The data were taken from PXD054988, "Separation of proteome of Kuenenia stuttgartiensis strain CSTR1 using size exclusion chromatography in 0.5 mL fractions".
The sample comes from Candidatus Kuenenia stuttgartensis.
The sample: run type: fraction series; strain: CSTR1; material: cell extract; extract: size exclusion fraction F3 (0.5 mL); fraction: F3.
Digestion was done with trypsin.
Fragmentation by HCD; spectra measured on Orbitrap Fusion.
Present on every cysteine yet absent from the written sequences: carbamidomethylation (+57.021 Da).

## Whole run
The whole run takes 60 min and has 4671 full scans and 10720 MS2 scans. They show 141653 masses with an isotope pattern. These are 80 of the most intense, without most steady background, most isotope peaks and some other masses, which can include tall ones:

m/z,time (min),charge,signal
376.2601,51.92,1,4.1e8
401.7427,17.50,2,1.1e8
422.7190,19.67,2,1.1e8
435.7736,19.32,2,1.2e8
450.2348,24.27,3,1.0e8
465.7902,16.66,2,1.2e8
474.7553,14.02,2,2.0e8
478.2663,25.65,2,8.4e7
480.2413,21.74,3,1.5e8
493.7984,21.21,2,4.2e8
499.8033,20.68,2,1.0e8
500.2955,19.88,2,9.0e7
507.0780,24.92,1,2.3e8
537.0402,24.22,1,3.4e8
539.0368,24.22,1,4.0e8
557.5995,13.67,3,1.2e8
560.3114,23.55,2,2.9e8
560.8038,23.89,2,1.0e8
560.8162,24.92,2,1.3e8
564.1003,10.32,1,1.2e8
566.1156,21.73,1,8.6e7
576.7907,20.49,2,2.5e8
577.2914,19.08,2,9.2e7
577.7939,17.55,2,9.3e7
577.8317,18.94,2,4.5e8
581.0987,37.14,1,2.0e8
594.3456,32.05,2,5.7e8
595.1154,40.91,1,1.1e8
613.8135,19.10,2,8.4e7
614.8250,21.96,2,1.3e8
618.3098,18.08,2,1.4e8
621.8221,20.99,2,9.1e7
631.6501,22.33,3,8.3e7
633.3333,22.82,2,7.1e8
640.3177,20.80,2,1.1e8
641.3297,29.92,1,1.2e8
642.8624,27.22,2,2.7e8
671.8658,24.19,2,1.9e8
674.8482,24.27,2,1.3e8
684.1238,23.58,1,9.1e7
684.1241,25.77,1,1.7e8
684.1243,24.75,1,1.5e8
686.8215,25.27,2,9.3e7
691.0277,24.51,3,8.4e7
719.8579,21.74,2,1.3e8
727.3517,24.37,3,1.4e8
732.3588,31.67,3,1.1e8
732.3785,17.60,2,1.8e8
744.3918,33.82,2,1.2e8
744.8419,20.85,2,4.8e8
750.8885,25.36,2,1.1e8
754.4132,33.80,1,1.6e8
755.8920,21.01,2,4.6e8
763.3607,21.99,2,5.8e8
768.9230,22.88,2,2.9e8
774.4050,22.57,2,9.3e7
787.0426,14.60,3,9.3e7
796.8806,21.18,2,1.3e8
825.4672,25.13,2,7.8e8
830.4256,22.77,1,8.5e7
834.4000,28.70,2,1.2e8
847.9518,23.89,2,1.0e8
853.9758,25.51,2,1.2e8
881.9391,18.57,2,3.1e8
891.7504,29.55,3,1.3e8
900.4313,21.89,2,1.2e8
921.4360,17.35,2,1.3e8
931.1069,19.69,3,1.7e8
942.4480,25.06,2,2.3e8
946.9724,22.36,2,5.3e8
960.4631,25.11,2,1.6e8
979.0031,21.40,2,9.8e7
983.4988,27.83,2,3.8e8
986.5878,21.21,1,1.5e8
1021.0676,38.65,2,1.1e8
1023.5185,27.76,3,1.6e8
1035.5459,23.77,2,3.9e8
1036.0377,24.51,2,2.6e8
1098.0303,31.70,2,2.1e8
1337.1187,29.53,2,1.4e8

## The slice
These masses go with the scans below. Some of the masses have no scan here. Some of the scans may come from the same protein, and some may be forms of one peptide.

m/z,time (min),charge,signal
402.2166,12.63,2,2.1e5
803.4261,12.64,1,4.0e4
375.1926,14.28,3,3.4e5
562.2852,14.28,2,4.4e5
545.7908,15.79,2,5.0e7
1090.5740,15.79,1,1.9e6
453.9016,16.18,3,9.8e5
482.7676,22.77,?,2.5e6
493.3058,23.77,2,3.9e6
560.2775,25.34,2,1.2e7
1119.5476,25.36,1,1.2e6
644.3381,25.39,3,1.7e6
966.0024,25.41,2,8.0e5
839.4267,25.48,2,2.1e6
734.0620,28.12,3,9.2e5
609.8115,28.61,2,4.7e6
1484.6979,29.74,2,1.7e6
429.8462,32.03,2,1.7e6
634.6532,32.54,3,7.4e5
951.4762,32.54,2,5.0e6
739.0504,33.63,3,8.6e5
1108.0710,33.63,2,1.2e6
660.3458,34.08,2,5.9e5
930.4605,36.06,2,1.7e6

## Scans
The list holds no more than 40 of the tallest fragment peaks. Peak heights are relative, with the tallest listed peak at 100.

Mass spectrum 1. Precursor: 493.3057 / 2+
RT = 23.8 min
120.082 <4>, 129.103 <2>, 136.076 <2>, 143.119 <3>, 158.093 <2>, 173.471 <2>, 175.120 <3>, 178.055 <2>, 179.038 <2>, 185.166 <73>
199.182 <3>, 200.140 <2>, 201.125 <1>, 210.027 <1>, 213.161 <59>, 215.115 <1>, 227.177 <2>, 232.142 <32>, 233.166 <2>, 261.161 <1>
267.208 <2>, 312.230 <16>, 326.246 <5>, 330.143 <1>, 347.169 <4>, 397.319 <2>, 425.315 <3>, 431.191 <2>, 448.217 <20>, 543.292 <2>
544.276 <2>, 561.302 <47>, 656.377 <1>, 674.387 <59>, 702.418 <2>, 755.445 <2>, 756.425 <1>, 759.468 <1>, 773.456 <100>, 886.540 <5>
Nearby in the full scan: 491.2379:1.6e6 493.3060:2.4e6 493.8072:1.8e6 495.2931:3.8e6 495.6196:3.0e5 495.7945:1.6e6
Shortlist:
#1 VIVLLTDGR - confident
Labelled peaks:
m/z 175.120: y(1) +R
m/z 232.142: y(2) +G
m/z 347.169: y(3) +D
m/z 448.217: y(4) +T
m/z 561.302: y(5) +L
m/z 674.387: y(6) +L
m/z 773.456: y(7) +V
m/z 886.540: y(8) +I
m/z 213.161: b(2) +VI
m/z 312.230: b(3) +V
m/z 425.315: b(4) +L
m/z 158.093: y(1)-NH3
m/z 215.115: y(2)-NH3
m/z 330.143: y(3)-NH3
m/z 431.191: y(4)-NH3
m/z 543.292: y(5)-H2O
m/z 544.276: y(5)-NH3
m/z 656.377: y(6)-H2O
m/z 755.445: y(7)-H2O
m/z 756.425: y(7)-NH3
m/z 185.166: a(2)
m/z 397.319: a(4)
m/z 199.182: int(LL-CO)
m/z 227.177: int(LL)
m/z 326.246: int(IVL)

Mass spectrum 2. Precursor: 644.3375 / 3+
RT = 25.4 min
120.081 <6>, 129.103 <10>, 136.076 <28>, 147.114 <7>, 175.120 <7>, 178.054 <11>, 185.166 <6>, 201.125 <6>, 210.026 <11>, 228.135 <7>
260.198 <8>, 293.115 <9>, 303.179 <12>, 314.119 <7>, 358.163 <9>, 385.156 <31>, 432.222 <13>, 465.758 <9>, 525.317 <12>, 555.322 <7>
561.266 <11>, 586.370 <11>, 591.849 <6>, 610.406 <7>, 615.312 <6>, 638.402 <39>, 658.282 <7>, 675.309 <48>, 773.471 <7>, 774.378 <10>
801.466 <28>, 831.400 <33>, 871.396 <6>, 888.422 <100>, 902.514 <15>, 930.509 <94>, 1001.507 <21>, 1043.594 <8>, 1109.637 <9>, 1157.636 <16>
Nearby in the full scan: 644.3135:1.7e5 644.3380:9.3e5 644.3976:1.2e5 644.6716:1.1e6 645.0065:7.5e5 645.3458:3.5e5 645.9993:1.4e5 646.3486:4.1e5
Shortlist:
#1 RPGTILYEIGGVNEEGAR - confident
Labelled peaks:
m/z 175.120: y(1) +R
m/z 303.179: y(3) +GA
m/z 432.222: y(4) +E
m/z 561.266: y(5) +E
m/z 675.309: y(6) +N
m/z 774.378: y(7) +V
m/z 831.400: y(8) +G
m/z 888.422: y(9) +G
m/z 1001.507: y(10) +I
m/z 525.317: b(5)
m/z 638.402: b(6) +L
m/z 801.466: b(7) +Y
m/z 930.509: b(8) +E
m/z 465.758: b(8)^2
m/z 1043.594: b(9) +I
m/z 1157.636: b(11) +GG
m/z 658.282: y(6)-NH3
m/z 871.396: y(9)-NH3
m/z 610.406: a(6)
m/z 773.471: a(7)
m/z 902.514: a(8)
m/z 228.135: int(IGG)
m/z 293.115: int(YE)
m/z 136.076: imm. Y

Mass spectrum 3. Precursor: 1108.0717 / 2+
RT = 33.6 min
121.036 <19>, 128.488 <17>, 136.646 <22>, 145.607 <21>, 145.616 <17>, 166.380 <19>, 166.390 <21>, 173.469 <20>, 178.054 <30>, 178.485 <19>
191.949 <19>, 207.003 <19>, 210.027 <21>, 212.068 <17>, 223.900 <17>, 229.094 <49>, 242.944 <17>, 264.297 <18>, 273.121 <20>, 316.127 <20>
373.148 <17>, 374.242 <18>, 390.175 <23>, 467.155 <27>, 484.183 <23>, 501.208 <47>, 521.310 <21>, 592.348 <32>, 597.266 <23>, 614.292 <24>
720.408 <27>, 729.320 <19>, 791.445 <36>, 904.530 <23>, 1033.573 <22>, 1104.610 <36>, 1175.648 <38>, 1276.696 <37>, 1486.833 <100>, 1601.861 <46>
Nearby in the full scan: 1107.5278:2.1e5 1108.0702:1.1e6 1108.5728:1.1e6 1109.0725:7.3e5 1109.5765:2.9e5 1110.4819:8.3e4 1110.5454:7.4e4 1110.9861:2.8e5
Shortlist:
#1 NNSGQIDPLTAAELAQAFNIK - confident
Labelled peaks:
m/z 374.242: y(3) +NIK
m/z 521.310: y(4) +F
m/z 592.348: y(5) +A
m/z 720.408: y(6) +Q
m/z 791.445: y(7) +A
m/z 904.530: y(8) +L
m/z 1033.573: y(9) +E
m/z 1104.610: y(10) +A
m/z 1175.648: y(11) +A
m/z 1276.696: y(12) +T
m/z 1486.833: y(14) +PL
m/z 1601.861: y(15) +D
m/z 229.094: b(2) +NN
m/z 316.127: b(3) +S
m/z 373.148: b(4) +G
m/z 501.208: b(5) +Q
m/z 614.292: b(6) +I
m/z 729.320: b(7) +D
m/z 212.068: b(2)-NH3
m/z 484.183: b(5)-NH3
m/z 597.266: b(6)-NH3
m/z 273.121: int(SGQ)

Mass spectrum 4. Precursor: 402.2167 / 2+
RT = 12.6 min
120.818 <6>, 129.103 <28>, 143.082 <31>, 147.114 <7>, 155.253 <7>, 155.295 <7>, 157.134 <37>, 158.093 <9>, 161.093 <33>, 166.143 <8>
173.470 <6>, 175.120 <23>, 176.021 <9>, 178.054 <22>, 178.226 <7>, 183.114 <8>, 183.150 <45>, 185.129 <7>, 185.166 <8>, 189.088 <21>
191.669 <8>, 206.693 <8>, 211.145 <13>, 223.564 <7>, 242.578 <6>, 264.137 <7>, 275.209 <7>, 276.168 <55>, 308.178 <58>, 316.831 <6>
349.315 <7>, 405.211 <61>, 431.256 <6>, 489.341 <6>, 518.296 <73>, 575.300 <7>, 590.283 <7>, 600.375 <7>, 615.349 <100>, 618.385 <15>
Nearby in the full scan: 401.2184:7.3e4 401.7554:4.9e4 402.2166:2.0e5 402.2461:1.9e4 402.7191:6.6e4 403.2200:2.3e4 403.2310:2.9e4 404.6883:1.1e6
Shortlist:
#1 STPIETR - confident
Labelled peaks:
m/z 175.120: y(1) +R
m/z 276.168: y(2) +T
m/z 405.211: y(3) +E
m/z 518.296: y(4) +I
m/z 615.349: y(5) +P
m/z 308.178: y(5)^2
m/z 189.088: b(2) +ST
m/z 158.093: y(1)-NH3
m/z 161.093: a(2)
m/z 183.150: int(PI-CO)
m/z 211.145: int(PI)

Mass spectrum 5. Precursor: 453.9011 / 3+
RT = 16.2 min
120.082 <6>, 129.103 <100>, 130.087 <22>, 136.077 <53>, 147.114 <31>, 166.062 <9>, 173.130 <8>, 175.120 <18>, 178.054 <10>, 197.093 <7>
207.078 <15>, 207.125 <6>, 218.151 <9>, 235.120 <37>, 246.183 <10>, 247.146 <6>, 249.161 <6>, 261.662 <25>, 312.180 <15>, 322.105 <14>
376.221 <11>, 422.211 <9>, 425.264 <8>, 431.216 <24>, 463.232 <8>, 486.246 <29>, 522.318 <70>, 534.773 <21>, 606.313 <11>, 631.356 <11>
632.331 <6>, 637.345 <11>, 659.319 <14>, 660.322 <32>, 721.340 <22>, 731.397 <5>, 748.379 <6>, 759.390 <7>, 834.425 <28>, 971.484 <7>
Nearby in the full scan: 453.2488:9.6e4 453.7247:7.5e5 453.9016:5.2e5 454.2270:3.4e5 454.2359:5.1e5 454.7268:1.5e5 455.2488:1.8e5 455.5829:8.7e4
Shortlist:
#1 YKPHLDTESAAK - confident
Labelled peaks:
m/z 147.114: y(1) +K
m/z 218.151: y(2) +A
m/z 376.221: y(4) +SA
m/z 606.313: y(6) +TE
m/z 721.340: y(7) +D
m/z 834.425: y(8) +L
m/z 971.484: y(9) +H
m/z 486.246: y(9)^2
m/z 534.773: y(10)^2 +P
m/z 129.103: y(1)-H2O
m/z 130.087: y(1)-NH3
m/z 463.232: int(PHLD)
m/z 136.077: imm. Y

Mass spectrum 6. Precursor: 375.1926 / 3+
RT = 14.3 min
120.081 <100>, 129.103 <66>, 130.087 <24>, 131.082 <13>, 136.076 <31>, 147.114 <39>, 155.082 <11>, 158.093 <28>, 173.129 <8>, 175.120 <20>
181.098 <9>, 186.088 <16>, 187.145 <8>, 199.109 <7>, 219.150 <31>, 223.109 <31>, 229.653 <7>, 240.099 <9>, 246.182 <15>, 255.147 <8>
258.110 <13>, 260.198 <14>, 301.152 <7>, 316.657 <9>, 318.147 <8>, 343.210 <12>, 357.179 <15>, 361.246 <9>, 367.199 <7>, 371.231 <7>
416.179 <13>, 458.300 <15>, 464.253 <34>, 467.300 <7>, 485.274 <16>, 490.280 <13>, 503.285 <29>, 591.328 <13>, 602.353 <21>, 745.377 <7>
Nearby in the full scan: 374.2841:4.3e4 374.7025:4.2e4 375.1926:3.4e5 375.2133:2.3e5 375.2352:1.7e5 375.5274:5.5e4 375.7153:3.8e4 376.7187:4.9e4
Shortlist:
#1 SYKGDDPTLK - confident
Labelled peaks:
m/z 147.114: y(1) +K
m/z 260.198: y(2) +L
m/z 361.246: y(3) +T
m/z 458.300: y(4) +P
m/z 229.653: y(4)^2
m/z 745.377: y(7) +GDD
m/z 129.103: y(1)-H2O
m/z 130.087: y(1)-NH3
m/z 181.098: b(3)-H2O^2
m/z 223.109: a(2)
m/z 301.152: int(KGD)
m/z 416.179: int(KGDD)
m/z 136.076: imm. Y

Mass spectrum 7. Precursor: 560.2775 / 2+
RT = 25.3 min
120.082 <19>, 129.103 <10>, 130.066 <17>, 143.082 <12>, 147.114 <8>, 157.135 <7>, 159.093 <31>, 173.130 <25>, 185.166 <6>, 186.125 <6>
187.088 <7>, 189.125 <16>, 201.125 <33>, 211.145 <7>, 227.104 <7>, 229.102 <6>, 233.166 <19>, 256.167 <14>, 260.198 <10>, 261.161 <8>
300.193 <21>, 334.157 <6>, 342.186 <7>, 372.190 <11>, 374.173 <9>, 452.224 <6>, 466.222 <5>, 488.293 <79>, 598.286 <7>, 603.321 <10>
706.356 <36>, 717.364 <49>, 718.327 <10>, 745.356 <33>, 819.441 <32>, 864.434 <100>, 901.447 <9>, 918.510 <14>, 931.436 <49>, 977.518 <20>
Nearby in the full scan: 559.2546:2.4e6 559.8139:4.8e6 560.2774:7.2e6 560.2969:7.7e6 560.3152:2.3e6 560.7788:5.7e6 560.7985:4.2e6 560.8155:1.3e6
Shortlist:
#1 GKGEPEFWVA - confident
Labelled peaks:
m/z 189.125: y(2) +VA
m/z 186.125: b(2) +GK
m/z 372.190: b(4) +GE
m/z 598.286: b(6) +PE
m/z 745.356: b(7) +F
m/z 931.436: b(8) +W
m/z 466.222: b(8)^2
m/z 717.364: a(7)
m/z 374.173: int(PEF)
m/z 120.082: imm. F
m/z 159.093: imm. W

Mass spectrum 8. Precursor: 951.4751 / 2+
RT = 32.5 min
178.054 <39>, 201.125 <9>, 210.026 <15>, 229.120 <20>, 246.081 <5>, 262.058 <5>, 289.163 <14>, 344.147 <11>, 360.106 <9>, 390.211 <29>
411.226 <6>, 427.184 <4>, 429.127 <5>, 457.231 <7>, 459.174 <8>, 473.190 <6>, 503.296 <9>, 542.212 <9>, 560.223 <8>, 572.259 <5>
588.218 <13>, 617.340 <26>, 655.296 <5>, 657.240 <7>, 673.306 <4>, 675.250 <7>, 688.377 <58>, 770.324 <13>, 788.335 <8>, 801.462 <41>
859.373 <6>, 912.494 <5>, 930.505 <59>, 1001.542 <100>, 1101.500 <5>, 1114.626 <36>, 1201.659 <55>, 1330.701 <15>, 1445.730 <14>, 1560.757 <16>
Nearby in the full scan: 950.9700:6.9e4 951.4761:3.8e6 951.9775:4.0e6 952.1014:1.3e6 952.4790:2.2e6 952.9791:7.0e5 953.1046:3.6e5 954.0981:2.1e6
Shortlist:
#1 IDIDDESLAEIANITGGR - confident
Labelled peaks:
m/z 289.163: y(3) +GGR
m/z 390.211: y(4) +T
m/z 503.296: y(5) +I
m/z 617.340: y(6) +N
m/z 688.377: y(7) +A
m/z 801.462: y(8) +I
m/z 930.505: y(9) +E
m/z 1001.542: y(10) +A
m/z 1114.626: y(11) +L
m/z 1201.659: y(12) +S
m/z 1330.701: y(13) +E
m/z 1445.730: y(14) +D
m/z 1560.757: y(15) +D
m/z 229.120: b(2) +ID
m/z 457.231: b(4) +ID
m/z 572.259: b(5) +D
m/z 788.335: b(7) +ES
m/z 1101.500: b(10) +LAE
m/z 912.494: y(9)-H2O
m/z 770.324: b(7)-H2O
m/z 201.125: a(2)
m/z 344.147: int(DID)
m/z 360.106: int(DDE)
m/z 459.174: int(DIDD)
m/z 473.190: int(IDDE)

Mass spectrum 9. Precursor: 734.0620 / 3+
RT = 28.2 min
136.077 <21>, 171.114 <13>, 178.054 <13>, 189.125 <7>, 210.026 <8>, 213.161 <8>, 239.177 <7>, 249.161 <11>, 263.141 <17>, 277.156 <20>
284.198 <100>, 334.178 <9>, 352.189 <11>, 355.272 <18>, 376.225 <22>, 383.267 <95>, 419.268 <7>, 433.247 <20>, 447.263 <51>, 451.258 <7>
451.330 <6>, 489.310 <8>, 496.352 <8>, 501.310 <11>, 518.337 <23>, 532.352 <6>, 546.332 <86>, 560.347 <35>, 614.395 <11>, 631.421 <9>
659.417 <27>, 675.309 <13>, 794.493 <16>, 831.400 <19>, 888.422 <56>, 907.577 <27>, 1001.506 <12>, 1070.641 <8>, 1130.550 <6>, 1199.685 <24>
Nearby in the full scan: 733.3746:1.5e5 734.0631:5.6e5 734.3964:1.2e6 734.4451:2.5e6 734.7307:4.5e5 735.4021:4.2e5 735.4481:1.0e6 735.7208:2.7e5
Against scan 2, this peptide measures about 269.17 Da heavier. Recurring here: scan 2's y(6), y(8), y(9) and y(10). Shifted by that mass: that scan's b(5) to 794.493 (b(8) here), b(6) to 907.577 (b(9) here), b(7) to 1070.641 (b(10) here), b(8) to 1199.685 (b(11) here).
Shortlist:
#1 AVVRPGTILYEIGGVNEEGAR - probable
Labelled peaks:
m/z 675.309: y(6)
m/z 831.400: y(8) +GV
m/z 888.422: y(9) +G
m/z 1001.506: y(10) +I
m/z 1130.550: y(11) +E
m/z 171.114: b(2) +AV
m/z 794.493: b(8)
m/z 907.577: b(9) +L
m/z 1070.641: b(10) +Y
m/z 1199.685: b(11) +E
m/z 136.077: imm. Y

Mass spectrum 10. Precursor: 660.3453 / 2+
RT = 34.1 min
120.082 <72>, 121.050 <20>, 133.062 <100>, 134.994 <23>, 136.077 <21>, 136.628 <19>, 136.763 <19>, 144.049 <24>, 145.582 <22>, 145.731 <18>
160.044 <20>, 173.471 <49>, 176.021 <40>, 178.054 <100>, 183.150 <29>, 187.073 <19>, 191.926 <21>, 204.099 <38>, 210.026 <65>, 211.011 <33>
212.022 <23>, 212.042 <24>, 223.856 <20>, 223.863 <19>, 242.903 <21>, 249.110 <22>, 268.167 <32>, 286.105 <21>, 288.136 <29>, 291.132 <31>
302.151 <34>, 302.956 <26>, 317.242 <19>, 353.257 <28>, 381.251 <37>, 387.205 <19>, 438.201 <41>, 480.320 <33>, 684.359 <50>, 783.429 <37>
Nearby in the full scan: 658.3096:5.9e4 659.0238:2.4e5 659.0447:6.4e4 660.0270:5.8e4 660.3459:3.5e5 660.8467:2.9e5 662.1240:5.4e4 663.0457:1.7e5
Shortlist:
#1 STDPIGLVVFSAN - confident
Labelled peaks:
m/z 133.062: y(1) +N
m/z 204.099: y(2) +A
m/z 291.132: y(3) +S
m/z 438.201: y(4) +F
m/z 684.359: b(7)
m/z 783.429: b(8) +V
m/z 187.073: y(2)-NH3
m/z 286.105: b(3)-H2O
m/z 268.167: int(PIG)
m/z 381.251: int(PIGL)
m/z 480.320: int(PIGLV)
m/z 120.082: imm. F

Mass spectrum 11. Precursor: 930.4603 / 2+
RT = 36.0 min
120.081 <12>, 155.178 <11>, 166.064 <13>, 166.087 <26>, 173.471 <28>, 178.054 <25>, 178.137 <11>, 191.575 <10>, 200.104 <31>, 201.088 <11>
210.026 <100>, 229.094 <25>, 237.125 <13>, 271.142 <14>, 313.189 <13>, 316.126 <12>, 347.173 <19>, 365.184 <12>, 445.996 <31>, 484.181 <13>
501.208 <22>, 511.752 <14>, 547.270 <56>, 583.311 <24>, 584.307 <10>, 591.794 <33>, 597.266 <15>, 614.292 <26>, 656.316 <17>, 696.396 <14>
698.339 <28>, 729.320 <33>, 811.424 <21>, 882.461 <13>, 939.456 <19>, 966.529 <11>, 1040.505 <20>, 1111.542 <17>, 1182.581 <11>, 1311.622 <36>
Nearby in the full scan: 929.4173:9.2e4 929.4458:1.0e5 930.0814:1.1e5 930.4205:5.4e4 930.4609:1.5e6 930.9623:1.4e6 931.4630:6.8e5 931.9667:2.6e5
Compared with scan 3, this peptide measures about 355.22 Da lighter. Recurring here: that scan's b(2), b(3), b(5), b(6) and b(7). Shifted by that mass: that scan's y(4) to 166.087 (y(1) here), y(5) to 237.125 (y(2) here), y(6) to 365.184 (y(3) here).
Shortlist:
#1 NNSGQIDPLTAAELAQAF - confident
Labelled peaks:
m/z 166.087: y(1) +F
m/z 237.125: y(2) +A
m/z 365.184: y(3) +Q
m/z 229.094: b(2) +NN
m/z 316.126: b(3) +S
m/z 501.208: b(5) +GQ
m/z 614.292: b(6) +I
m/z 729.320: b(7) +D
m/z 939.456: b(9) +PL
m/z 1040.505: b(10) +T
m/z 1111.542: b(11) +A
m/z 1182.581: b(12) +A
m/z 1311.622: b(13) +E
m/z 347.173: y(3)-H2O
m/z 484.181: b(5)-NH3
m/z 597.266: b(6)-NH3
m/z 271.142: int(AQA)
m/z 313.189: int(LAQ)
m/z 583.311: int(PLTAAE)
m/z 120.081: imm. F

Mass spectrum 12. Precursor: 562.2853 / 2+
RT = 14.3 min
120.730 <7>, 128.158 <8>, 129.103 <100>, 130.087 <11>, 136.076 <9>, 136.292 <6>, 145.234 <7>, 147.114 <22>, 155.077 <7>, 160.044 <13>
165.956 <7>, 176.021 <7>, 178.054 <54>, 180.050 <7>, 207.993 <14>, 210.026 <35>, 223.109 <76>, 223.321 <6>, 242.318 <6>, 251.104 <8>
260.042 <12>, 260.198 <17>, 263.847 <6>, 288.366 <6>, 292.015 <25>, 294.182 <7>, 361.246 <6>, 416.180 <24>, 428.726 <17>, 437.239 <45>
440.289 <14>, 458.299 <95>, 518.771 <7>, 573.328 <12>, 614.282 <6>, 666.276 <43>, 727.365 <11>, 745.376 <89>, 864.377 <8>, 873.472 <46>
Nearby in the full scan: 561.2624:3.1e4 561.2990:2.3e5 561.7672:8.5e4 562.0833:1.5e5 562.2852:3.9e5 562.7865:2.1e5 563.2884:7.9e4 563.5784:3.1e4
Same neutral mass as scan 6, in a different charge state and at about the same time. Recurring here: scan 6's y(1), y(2), y(3), y(4) and y(7).
Shortlist:
#1 SYKGDDPTLK - confident
Labelled peaks:
m/z 147.114: y(1) +K
m/z 260.198: y(2) +L
m/z 361.246: y(3) +T
m/z 458.299: y(4) +P
m/z 573.328: y(5) +D
m/z 745.376: y(7) +GD
m/z 873.472: y(8) +K
m/z 437.239: y(8)^2
m/z 518.771: y(9)^2 +Y
m/z 251.104: b(2) +SY
m/z 666.276: b(6)
m/z 864.377: b(8) +PT
m/z 129.103: y(1)-H2O
m/z 130.087: y(1)-NH3
m/z 440.289: y(4)-H2O
m/z 727.365: y(7)-H2O
m/z 428.726: y(8)-NH3^2
m/z 223.109: a(2)
m/z 416.180: int(KGDD)
m/z 136.076: imm. Y

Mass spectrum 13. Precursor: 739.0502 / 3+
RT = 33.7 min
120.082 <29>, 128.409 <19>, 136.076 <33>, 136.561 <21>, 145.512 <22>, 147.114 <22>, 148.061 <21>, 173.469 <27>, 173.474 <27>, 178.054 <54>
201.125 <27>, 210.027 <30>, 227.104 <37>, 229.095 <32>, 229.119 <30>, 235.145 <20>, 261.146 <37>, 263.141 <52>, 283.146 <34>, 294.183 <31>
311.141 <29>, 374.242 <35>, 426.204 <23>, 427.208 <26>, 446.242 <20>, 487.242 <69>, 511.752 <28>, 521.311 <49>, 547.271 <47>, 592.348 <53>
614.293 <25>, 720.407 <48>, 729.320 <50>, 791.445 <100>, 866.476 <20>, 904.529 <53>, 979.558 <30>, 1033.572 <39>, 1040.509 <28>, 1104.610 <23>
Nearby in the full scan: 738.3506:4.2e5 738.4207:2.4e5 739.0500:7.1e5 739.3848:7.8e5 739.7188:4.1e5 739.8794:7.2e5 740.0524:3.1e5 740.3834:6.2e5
The same neutral mass as scan 3, at another charge and at about the same time. Shared peaks include that scan's y(3), y(4), y(5), y(6), y(7), y(8), y(9) and y(10).
Shortlist:
#1 NNSGQIDPLTAAELAQAFNIK - confident
Labelled peaks:
m/z 147.114: y(1) +K
m/z 374.242: y(3) +NI
m/z 521.311: y(4) +F
m/z 592.348: y(5) +A
m/z 720.407: y(6) +Q
m/z 791.445: y(7) +A
m/z 904.529: y(8) +L
m/z 1033.572: y(9) +E
m/z 1104.610: y(10) +A
m/z 229.095: b(2) +NN
m/z 614.293: b(6)
m/z 729.320: b(7) +D
m/z 1040.509: b(10) +PLT
m/z 201.125: int(ID-CO)
m/z 229.119: int(ID)
m/z 446.242: int(AFNI)
m/z 120.082: imm. F

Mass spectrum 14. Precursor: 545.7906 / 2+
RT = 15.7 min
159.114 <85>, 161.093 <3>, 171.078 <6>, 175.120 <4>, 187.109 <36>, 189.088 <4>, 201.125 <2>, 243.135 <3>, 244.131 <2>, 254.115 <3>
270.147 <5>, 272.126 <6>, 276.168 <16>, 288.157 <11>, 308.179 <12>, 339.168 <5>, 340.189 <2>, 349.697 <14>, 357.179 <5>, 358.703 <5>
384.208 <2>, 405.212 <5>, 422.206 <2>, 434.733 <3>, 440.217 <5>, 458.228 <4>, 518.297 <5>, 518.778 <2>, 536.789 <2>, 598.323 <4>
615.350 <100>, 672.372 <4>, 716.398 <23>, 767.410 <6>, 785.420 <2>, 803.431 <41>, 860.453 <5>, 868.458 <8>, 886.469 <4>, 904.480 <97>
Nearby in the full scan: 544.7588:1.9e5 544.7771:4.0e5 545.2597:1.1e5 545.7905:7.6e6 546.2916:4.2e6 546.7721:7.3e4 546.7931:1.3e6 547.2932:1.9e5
Relative to scan 4, this peptide measures about 287.15 Da heavier. Recurring here: scan 4's y(1), y(2), y(3), y(4), y(5) and y(5)^2.
Shortlist:
#1 SVTSTPIETR - confident
Labelled peaks:
m/z 175.120: y(1) +R
m/z 276.168: y(2) +T
m/z 405.212: y(3) +E
m/z 518.297: y(4) +I
m/z 615.350: y(5) +P
m/z 308.179: y(5)^2
m/z 716.398: y(6) +T
m/z 358.703: y(6)^2
m/z 803.431: y(7) +S
m/z 904.480: y(8) +T
m/z 187.109: b(2) +SV
m/z 288.157: b(3) +T
m/z 598.323: y(5)-NH3
m/z 349.697: y(6)-H2O^2
m/z 785.420: y(7)-H2O
m/z 886.469: y(8)-H2O
m/z 270.147: b(3)-H2O
m/z 357.179: b(4)-H2O
m/z 458.228: b(5)-H2O
m/z 159.114: a(2)
m/z 536.789: p-H2O^2
m/z 161.093: int(TS-CO)
m/z 171.078: int(TS-H2O)
m/z 189.088: int(TS)
m/z 201.125: int(VT)
m/z 243.135: int(IE)
m/z 340.189: int(PIE)

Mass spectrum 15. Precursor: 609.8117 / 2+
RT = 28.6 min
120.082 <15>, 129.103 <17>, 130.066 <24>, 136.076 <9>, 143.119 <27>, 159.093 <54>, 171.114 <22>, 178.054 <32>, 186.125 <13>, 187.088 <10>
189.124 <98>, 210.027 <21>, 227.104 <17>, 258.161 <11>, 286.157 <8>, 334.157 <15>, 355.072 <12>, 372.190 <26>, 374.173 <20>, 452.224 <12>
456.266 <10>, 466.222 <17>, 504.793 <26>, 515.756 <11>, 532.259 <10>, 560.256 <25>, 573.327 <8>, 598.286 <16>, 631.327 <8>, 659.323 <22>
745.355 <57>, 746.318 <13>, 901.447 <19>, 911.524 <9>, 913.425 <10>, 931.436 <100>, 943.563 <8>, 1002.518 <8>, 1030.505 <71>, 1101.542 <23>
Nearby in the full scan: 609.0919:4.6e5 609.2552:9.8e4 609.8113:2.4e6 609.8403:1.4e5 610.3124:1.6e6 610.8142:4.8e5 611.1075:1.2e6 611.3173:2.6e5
Relative to scan 7, this peptide measures about 99.07 Da heavier. Shared peaks include scan 7's b(2), b(4), b(6), b(7), b(8) and b(8)^2.
Shortlist:
#1 GKGEPEFWVAV - confident
Labelled peaks:
m/z 189.124: y(2) +AV
m/z 186.125: b(2) +GK
m/z 372.190: b(4) +GE
m/z 598.286: b(6) +PE
m/z 745.355: b(7) +F
m/z 931.436: b(8) +W
m/z 466.222: b(8)^2
m/z 1030.505: b(9) +V
m/z 515.756: b(9)^2
m/z 1101.542: b(10) +A
m/z 171.114: y(2)-H2O
m/z 456.266: y(4)-H2O
m/z 913.425: b(8)-H2O
m/z 227.104: int(EP)
m/z 258.161: int(WV-CO)
m/z 286.157: int(WV)
m/z 334.157: int(FW)
m/z 374.173: int(PEF)
m/z 560.256: int(PEFW)
m/z 659.323: int(PEFWV)
m/z 120.082: imm. F
m/z 159.093: imm. W

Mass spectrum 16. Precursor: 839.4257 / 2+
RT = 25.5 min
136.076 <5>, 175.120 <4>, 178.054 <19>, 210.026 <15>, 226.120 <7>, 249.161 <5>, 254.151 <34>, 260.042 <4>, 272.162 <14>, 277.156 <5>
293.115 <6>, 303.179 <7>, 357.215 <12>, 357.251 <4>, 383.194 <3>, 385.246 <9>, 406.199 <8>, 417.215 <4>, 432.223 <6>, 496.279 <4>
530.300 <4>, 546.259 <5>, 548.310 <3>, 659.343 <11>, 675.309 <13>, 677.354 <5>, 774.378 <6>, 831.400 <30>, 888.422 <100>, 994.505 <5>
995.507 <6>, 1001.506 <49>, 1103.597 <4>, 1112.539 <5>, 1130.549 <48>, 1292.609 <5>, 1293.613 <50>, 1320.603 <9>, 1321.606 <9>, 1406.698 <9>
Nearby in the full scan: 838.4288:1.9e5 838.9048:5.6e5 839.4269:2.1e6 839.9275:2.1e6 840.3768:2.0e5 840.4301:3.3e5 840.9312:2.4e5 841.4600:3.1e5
Compared with scan 2, this peptide measures about 253.15 Da lighter. Shared peaks include scan 2's y(1), y(3), y(4), y(6), y(7), y(8), y(9) and y(10). Moved by the same mass: scan 2's b(5) to 272.162 (b(3) here), b(6) to 385.246 (b(4) here), b(7) to 548.310 (b(5) here), b(8) to 677.354 (b(6) here).
Shortlist:
#1 GTILYEIGGVNEEGAR - confident
Labelled peaks:
m/z 175.120: y(1) +R
m/z 303.179: y(3) +GA
m/z 432.223: y(4) +E
m/z 675.309: y(6) +NE
m/z 774.378: y(7) +V
m/z 831.400: y(8) +G
m/z 888.422: y(9) +G
m/z 1001.506: y(10) +I
m/z 1130.549: y(11) +E
m/z 1293.613: y(12) +Y
m/z 1406.698: y(13) +L
m/z 272.162: b(3) +GTI
m/z 385.246: b(4) +L
m/z 548.310: b(5) +Y
m/z 677.354: b(6) +E
m/z 1112.539: y(11)-H2O
m/z 254.151: b(3)-H2O
m/z 530.300: b(5)-H2O
m/z 659.343: b(6)-H2O
m/z 357.251: a(4)
m/z 249.161: int(LY-CO)
m/z 277.156: int(LY)
m/z 293.115: int(YE)
m/z 406.199: int(LYE)
m/z 136.076: imm. Y

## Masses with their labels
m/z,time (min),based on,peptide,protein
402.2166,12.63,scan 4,STPIETR,rplP
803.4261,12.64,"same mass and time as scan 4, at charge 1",STPIETR,rplP
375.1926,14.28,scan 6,SYKGDDPTLK,Exported protein (Q1PXV0)
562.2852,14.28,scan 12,SYKGDDPTLK,Exported protein (Q1PXV0)
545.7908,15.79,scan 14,SVTSTPIETR,rplP
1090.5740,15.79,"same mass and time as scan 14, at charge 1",SVTSTPIETR,rplP
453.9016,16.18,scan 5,YKPHLDTESAAK,Exported protein (Q1PXV0)
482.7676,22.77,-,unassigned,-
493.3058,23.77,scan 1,VIVLLTDGR,BatA (Q1Q2F4)
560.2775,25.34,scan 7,GKGEPEFWVA,rplP
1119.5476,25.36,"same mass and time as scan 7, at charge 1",GKGEPEFWVA,rplP
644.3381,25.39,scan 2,RPGTILYEIGGVNEEGAR,rplP
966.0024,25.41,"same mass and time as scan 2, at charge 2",RPGTILYEIGGVNEEGAR,rplP
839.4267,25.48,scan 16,GTILYEIGGVNEEGAR,rplP
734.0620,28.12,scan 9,AVVRPGTILYEIGGVNEEGAR,rplP
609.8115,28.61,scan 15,GKGEPEFWVAV,rplP
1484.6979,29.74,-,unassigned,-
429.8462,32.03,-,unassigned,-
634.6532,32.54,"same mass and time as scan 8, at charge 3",IDIDDESLAEIANITGGR,BatA (Q1Q2F4)
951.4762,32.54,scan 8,IDIDDESLAEIANITGGR,BatA (Q1Q2F4)
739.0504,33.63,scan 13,NNSGQIDPLTAAELAQAFNIK,BatA (Q1Q2F4)
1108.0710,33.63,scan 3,NNSGQIDPLTAAELAQAFNIK,BatA (Q1Q2F4)
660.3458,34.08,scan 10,STDPIGLVVFSAN,BatA (Q1Q2F4)
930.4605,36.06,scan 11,NNSGQIDPLTAAELAQAF,BatA (Q1Q2F4)

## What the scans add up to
- Scans 1, 3, 8, 10, 11 and 13: 5 peptides of BatA (KsCSTR_19110, Q1Q2F4, Kuenenia stuttgartiensis). These scans cover residues 128-140, 192-221 and 251-268 of its 331 residues.
- Scans 2, 4, 7, 9, 14, 15 and 16: 7 peptides of Large ribosomal subunit protein uL16 (rplP, A0A2C9CHS5, Kuenenia stuttgartiensis). These scans cover residues 74-83 and 87-116 of its 139 residues.
- Scans 5, 6 and 12: 2 peptides of Exported protein (KsCSTR_03850, Q1PXV0, Kuenenia stuttgartiensis). These scans cover residues 267-278 and 282-291 of its 360 residues.